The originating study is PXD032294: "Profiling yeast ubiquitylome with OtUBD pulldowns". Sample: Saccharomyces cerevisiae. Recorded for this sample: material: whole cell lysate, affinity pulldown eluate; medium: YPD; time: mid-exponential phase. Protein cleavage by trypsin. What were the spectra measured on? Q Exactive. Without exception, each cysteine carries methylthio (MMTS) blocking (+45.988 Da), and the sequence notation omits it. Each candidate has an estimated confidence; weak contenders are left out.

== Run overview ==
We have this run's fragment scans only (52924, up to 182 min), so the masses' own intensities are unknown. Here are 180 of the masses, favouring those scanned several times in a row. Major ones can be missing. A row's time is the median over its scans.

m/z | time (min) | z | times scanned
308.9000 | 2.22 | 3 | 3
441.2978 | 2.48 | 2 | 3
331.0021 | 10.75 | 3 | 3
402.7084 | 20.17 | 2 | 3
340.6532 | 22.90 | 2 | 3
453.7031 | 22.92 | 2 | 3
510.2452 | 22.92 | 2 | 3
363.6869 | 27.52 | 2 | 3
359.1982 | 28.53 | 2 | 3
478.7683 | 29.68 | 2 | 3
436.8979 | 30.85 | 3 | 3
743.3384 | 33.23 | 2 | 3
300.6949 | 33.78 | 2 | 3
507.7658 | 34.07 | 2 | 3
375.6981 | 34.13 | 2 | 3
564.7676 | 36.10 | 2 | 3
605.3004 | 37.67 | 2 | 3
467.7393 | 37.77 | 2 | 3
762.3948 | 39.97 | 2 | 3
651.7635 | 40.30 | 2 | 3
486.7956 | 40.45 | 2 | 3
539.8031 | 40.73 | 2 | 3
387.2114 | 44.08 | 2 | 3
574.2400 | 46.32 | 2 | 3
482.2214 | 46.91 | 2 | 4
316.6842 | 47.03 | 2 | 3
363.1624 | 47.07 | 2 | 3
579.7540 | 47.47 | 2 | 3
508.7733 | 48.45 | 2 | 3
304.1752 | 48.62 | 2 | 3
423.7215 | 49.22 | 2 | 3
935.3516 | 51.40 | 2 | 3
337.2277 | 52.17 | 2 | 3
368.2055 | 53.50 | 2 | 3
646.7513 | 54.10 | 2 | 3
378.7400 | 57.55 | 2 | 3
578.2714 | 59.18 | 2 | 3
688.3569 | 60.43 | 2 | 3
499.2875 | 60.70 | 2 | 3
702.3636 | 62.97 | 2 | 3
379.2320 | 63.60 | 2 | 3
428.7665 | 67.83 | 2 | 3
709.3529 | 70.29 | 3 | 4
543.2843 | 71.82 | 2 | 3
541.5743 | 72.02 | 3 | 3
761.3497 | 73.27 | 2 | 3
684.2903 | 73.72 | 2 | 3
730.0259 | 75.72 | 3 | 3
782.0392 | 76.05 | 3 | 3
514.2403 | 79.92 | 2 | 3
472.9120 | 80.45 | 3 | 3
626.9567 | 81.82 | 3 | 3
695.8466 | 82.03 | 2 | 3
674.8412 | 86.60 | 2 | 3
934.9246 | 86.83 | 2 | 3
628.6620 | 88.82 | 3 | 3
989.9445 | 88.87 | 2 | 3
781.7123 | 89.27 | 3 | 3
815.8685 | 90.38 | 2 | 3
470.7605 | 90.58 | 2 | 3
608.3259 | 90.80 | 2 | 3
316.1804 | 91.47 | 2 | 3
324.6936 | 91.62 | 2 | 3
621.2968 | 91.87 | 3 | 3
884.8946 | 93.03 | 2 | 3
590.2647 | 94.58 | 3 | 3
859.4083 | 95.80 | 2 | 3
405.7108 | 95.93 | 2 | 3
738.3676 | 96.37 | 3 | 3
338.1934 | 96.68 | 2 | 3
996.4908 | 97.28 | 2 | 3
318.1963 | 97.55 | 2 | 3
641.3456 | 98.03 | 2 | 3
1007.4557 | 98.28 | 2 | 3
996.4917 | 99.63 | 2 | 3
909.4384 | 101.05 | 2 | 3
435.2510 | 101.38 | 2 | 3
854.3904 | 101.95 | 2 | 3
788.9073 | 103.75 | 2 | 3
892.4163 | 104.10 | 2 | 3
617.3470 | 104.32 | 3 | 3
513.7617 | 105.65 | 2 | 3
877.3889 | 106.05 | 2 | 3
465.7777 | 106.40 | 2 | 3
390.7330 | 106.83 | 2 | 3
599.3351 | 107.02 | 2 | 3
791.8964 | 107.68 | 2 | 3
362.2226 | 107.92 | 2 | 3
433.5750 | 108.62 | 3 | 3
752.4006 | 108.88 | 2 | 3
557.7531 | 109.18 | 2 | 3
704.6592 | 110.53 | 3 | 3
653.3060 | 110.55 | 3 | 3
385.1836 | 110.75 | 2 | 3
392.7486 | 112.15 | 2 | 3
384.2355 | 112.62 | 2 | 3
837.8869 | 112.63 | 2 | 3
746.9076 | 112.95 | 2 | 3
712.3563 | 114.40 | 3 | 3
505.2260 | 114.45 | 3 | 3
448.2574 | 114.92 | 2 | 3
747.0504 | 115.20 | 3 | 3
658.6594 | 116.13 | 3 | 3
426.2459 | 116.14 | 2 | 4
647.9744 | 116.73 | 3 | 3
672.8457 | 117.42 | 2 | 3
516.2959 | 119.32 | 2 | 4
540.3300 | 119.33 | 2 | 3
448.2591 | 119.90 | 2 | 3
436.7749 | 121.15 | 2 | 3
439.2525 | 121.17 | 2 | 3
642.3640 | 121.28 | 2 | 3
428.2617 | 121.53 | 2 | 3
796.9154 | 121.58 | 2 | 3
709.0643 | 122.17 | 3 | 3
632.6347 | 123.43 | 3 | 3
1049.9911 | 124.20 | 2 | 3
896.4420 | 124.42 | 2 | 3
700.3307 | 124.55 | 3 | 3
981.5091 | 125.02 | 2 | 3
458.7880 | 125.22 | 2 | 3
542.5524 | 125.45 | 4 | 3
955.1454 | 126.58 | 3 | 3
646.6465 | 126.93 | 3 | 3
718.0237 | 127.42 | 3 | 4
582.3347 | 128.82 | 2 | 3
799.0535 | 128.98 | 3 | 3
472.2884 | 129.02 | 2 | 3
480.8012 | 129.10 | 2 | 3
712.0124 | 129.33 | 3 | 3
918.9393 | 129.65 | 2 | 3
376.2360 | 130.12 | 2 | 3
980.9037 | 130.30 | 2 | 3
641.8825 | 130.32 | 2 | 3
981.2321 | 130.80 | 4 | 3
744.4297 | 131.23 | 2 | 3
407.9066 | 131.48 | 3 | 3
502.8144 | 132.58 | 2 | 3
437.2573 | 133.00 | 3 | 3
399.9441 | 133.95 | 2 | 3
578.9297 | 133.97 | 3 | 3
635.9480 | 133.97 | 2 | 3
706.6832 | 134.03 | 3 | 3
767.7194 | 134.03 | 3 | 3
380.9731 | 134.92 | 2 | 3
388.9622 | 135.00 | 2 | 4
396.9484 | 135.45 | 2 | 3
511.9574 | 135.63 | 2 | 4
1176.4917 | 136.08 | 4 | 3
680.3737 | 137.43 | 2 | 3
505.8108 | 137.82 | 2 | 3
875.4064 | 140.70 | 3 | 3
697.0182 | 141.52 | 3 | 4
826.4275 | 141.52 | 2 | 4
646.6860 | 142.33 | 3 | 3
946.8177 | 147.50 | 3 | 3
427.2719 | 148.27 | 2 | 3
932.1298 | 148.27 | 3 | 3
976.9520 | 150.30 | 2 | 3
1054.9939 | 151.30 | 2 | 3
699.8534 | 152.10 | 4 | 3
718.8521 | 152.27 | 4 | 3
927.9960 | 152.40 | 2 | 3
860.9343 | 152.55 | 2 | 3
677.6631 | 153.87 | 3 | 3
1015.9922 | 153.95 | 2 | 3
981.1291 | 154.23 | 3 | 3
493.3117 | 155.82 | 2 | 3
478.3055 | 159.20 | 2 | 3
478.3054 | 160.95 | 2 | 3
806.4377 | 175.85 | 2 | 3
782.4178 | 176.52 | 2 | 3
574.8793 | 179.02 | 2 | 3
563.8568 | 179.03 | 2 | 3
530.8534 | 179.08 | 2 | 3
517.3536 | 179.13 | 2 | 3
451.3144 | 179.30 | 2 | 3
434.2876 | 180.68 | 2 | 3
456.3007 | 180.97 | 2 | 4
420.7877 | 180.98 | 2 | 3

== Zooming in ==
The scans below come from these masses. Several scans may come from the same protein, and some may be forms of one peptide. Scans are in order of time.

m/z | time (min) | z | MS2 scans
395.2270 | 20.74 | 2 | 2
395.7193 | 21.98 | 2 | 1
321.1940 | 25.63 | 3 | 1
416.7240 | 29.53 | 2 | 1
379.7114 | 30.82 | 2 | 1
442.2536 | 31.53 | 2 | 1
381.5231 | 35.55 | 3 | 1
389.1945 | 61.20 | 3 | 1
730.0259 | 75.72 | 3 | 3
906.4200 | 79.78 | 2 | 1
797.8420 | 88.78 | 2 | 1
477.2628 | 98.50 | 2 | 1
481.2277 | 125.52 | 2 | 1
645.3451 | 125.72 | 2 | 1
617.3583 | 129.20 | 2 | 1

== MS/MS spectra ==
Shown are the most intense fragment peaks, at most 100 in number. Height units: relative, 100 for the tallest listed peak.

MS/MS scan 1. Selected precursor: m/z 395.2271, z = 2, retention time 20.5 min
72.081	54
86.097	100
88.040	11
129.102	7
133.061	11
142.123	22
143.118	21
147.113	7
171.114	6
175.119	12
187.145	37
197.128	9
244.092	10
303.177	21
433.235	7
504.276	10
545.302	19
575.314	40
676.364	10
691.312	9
Potential peptides: {"LTAATNAK": 0.99}
Fragment matches: 86.097 = immonium L/I, 129.102 = y1-H2O, 147.113 = y1, 187.145 = a2, 197.128 = b2-H2O, 433.235 = y4, 504.276 = y5, 575.314 = y6, 676.364 = y7

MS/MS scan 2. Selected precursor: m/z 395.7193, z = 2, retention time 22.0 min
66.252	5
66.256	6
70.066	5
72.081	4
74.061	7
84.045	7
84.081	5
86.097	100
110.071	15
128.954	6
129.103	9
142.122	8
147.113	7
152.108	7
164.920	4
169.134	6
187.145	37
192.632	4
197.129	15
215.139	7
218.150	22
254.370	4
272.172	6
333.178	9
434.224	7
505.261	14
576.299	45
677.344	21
Compared with scan 1, the neutral mass is about 0.98 Da heavier. Recurring here: that scan's y1. Shifted by that mass: that scan's y4 to 434.224, y5 to 505.261, y6 to 576.299, y7 to 677.344.
Potential peptides: {"LTAATN[+0.9840]AK": 0.99}
Fragment matches: 74.061 = immonium T, 84.081 = immonium K-NH3, 86.097 = immonium L/I, 129.103 = y1-H2O, 147.113 = y1, 187.145 = a2, 197.129 = b2-H2O, 215.139 = b2, 218.150 = y2, 333.178 = y3, 434.224 = y4, 505.261 = y5, 576.299 = y6, 677.344 = y7

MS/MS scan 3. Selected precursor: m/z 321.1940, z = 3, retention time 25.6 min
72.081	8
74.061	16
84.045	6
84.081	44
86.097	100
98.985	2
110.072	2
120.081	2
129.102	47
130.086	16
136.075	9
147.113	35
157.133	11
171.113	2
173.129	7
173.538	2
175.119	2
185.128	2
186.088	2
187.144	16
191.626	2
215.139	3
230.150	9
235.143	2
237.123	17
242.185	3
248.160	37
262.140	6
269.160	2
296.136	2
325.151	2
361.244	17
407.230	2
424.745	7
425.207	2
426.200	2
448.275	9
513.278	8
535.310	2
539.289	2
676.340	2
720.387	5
Potential peptides: {"LKANSSITK": 0.99}
Fragment matches: 74.061 = y1^2, 84.081 = immonium K-NH3, 86.097 = immonium L/I, 129.102 = y1-H2O, 130.086 = y1-NH3, 147.113 = y1, 186.088 = AN internal, 187.144 = IT-CO internal, 215.139 = IT internal, 230.150 = y2-H2O, 242.185 = b2, 248.160 = y2, 361.244 = y3, 424.745 = y8^2, 448.275 = y4, 535.310 = y5, 720.387 = y7

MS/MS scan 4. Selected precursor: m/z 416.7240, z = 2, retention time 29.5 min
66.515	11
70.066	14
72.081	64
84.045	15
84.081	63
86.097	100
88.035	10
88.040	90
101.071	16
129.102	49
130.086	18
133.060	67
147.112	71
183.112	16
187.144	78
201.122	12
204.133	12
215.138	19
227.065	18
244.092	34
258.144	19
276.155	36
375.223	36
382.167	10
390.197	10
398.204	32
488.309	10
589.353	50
Potential peptides: {"DQTIVEK": 0.99}
Fragment matches: 72.081 = immonium V, 84.045 = immonium E-H2O, 84.081 = immonium K-NH3, 86.097 = immonium L/I, 88.040 = a1, 101.071 = immonium Q, 129.102 = y1-H2O, 130.086 = y1-NH3, 147.112 = y1, 187.144 = TI-CO internal, 215.138 = TI internal, 227.065 = b2-NH3, 244.092 = b2, 258.144 = y2-H2O, 276.155 = y2, 375.223 = y3, 488.309 = y4, 589.353 = y5

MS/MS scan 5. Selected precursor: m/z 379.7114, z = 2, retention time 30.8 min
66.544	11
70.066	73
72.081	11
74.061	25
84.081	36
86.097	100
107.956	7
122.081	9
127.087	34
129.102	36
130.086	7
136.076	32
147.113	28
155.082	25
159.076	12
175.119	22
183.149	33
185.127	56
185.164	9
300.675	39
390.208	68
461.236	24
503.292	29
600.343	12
Potential peptides: {"TGPLGGTR": 0.95}
Fragment matches: 70.066 = immonium P, 74.061 = a1, 86.097 = immonium L/I, 127.087 = GP-CO internal, 155.082 = GP internal, 159.076 = b2, 175.119 = y1, 300.675 = y6^2, 390.208 = y4, 503.292 = y5, 600.343 = y6

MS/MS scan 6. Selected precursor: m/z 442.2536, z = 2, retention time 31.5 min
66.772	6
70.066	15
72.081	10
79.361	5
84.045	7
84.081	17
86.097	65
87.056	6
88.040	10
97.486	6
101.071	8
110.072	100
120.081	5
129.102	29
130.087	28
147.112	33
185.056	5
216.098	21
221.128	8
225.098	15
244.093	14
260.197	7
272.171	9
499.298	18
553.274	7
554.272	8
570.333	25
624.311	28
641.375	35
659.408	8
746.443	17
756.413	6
Potential peptides: {"HSLSQAIK": 0.99}
Fragment matches: 84.045 = immonium Q-NH3, 84.081 = immonium K-NH3, 86.097 = immonium L/I, 101.071 = immonium Q, 110.072 = immonium H, 129.102 = y1-H2O, 130.087 = y1-NH3, 147.112 = y1, 216.098 = SQ internal, 225.098 = b2, 260.197 = y2, 553.274 = b5, 624.311 = b6, 659.408 = y6, 746.443 = y7

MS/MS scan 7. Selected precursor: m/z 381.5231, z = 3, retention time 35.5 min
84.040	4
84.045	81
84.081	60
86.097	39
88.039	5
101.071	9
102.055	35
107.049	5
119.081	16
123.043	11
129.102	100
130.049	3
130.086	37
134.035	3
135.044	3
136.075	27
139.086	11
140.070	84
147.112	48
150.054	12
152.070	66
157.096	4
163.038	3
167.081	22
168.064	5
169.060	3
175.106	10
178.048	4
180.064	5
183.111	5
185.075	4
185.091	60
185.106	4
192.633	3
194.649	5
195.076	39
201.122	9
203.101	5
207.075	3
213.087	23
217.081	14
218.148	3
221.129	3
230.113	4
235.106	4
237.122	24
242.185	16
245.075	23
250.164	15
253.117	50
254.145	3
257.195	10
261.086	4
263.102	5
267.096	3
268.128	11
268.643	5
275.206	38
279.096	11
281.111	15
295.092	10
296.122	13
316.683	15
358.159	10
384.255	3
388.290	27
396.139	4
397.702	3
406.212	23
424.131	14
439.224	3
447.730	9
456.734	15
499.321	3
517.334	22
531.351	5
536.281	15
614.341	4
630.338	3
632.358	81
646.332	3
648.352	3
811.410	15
Potential peptides: {"ESLFCELKK": 0.65}
Fragment matches: 84.045 = immonium E-H2O, 84.081 = immonium K-NH3, 86.097 = immonium L/I, 102.055 = a1, 129.102 = y1-H2O, 130.086 = y1-NH3, 147.112 = y1, 194.649 = y3^2, 217.081 = b2, 250.164 = y4-H2O^2, 257.195 = y2-H2O, 275.206 = y2, 388.290 = y3, 499.321 = y4-H2O, 517.334 = y4

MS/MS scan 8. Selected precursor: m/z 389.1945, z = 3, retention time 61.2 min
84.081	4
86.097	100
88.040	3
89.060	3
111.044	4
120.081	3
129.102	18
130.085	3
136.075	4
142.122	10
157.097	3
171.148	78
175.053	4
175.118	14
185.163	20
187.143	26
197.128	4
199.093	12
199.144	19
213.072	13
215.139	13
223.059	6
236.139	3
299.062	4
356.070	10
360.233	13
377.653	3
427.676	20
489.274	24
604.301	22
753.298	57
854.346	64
Potential peptides: {"VVITCDEGKR": 0.99}
Fragment matches: 84.081 = immonium K-NH3, 86.097 = immonium L/I, 88.040 = immonium D, 171.148 = a2, 175.118 = y1, 187.143 = IT-CO internal, 197.128 = IT-H2O internal, 199.144 = b2, 215.139 = IT internal, 236.139 = y4-H2O^2, 360.233 = y3, 427.676 = y7^2, 489.274 = y4, 604.301 = y5, 753.298 = y6, 854.346 = y7

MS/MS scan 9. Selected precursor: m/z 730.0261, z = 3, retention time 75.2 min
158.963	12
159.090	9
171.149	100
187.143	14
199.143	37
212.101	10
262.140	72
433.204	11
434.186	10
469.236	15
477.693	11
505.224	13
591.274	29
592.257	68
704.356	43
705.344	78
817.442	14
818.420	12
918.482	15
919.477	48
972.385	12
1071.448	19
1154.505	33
Potential peptides: not identified

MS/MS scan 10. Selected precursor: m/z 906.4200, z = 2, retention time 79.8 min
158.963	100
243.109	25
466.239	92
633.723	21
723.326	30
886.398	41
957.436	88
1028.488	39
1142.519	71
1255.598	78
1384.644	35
Potential peptides: {"AGNANELNAAYAADGYAR": 0.90}
Fragment matches: 243.109 = b3, 466.239 = y4, 886.398 = y8, 957.436 = y9, 1028.488 = y10, 1142.519 = y11, 1255.598 = y12, 1384.644 = y13

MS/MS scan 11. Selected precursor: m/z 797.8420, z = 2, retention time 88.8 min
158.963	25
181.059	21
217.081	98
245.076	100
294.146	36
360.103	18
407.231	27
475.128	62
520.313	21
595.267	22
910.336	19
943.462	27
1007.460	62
Potential peptides: {"DEDDLDENELLM[+15.9949]K": 0.99}
Fragment matches: 217.081 = a2, 245.076 = b2, 294.146 = y2, 360.103 = b3, 407.231 = y3, 475.128 = b4, 520.313 = y4, 943.462 = y8-CH4SO, 1007.460 = y8

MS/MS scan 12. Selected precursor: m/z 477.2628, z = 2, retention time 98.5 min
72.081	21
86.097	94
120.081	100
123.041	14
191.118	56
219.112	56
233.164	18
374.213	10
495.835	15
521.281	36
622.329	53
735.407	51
Potential peptides: {"AFLTFAQR": 0.99}
Fragment matches: 86.097 = immonium L/I, 120.081 = immonium F, 191.118 = a2, 219.112 = b2, 374.213 = y3, 521.281 = y4, 622.329 = y5, 735.407 = y6

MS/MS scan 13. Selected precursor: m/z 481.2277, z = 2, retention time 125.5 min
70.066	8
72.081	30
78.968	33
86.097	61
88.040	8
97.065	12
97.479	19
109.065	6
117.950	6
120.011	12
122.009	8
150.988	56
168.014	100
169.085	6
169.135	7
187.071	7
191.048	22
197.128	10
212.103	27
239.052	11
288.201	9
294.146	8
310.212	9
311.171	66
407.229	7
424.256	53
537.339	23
Potential peptides: {"NPVILADAC": 0.99}
Fragment matches: 70.066 = immonium P, 72.081 = immonium V, 86.097 = immonium L/I, 88.040 = immonium D, 168.014 = y1, 169.135 = PV-CO internal, 187.071 = AD internal, 197.128 = PV internal, 212.103 = b2, 239.052 = y2, 294.146 = b3-NH3, 310.212 = PVI internal, 311.171 = b3, 407.229 = b4-NH3, 424.256 = b4, 537.339 = b5

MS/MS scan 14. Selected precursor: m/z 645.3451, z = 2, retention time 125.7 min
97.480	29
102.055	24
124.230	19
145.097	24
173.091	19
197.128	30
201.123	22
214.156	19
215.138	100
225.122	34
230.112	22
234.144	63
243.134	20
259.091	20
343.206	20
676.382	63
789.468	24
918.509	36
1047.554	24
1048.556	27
Potential peptides: {"ELEEIESLISK": 0.99}
Fragment matches: 102.055 = a1, 201.123 = SL internal, 215.138 = a2, 225.122 = b2-H2O, 234.144 = y2, 243.134 = b2, 259.091 = EE internal, 676.382 = y6, 789.468 = y7, 918.509 = y8, 1047.554 = y9, 1048.556 = y9 M+1

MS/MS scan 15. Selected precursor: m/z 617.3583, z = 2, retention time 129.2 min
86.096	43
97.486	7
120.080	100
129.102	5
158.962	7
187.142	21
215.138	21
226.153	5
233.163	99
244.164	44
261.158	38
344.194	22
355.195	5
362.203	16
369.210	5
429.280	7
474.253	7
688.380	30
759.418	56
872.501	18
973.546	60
Potential peptides: {"FLTLATLTEPK": 0.99}
Fragment matches: 86.096 = immonium L/I, 120.080 = immonium F, 129.102 = y1-H2O, 187.142 = LT-CO internal, 215.138 = LT internal, 226.153 = y2-H2O, 233.163 = a2, 244.164 = y2, 261.158 = b2, 344.194 = b3-H2O, 355.195 = y3-H2O, 362.203 = b3, 474.253 = y4, 688.380 = y6, 759.418 = y7, 872.501 = y8, 973.546 = y9

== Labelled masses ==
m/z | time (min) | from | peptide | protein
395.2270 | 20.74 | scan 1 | LTAATNAK | PDC1 (or a close relative)
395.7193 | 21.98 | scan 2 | LTAATN[+0.9840]AK | PDC1 (or a close relative)
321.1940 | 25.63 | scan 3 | LKANSSITK | SSZ1
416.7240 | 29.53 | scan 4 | DQTIVEK | SFA1
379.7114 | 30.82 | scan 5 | TGPLGGTR | AIM21
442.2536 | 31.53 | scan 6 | HSLSQAIK | PRE3
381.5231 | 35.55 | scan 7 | ESLFCELKK (uncertain) | TOG1, if the peptide is right
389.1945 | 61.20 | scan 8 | VVITCDEGKR | ACS2
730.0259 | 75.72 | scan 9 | not assigned | -
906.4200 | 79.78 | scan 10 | AGNANELNAAYAADGYAR | PDC1 (or a close relative)
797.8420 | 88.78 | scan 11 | DEDDLDENELLM[+15.9949]K | ABP1
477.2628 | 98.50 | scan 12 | AFLTFAQR | ENP1
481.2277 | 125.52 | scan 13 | NPVILADAC | PDC1 (or a close relative)
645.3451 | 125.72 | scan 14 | ELEEIESLISK | AIM21
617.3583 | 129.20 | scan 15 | FLTLATLTEPK | MDY2

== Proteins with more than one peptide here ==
- Scans 1, 2, 10 and 13: 3 peptides of Pyruvate decarboxylase isozyme 1 (PDC1, P06169). These scans cover residues 46-63, 213-221 and 555-562 of its 563 residues. Each could also come from a close relative.
- Scans 5 and 14: 2 peptides of Altered inheritance of mitochondria protein 21 (AIM21, P40563). These scans cover residues 98-108 and 494-501 of its 679 residues.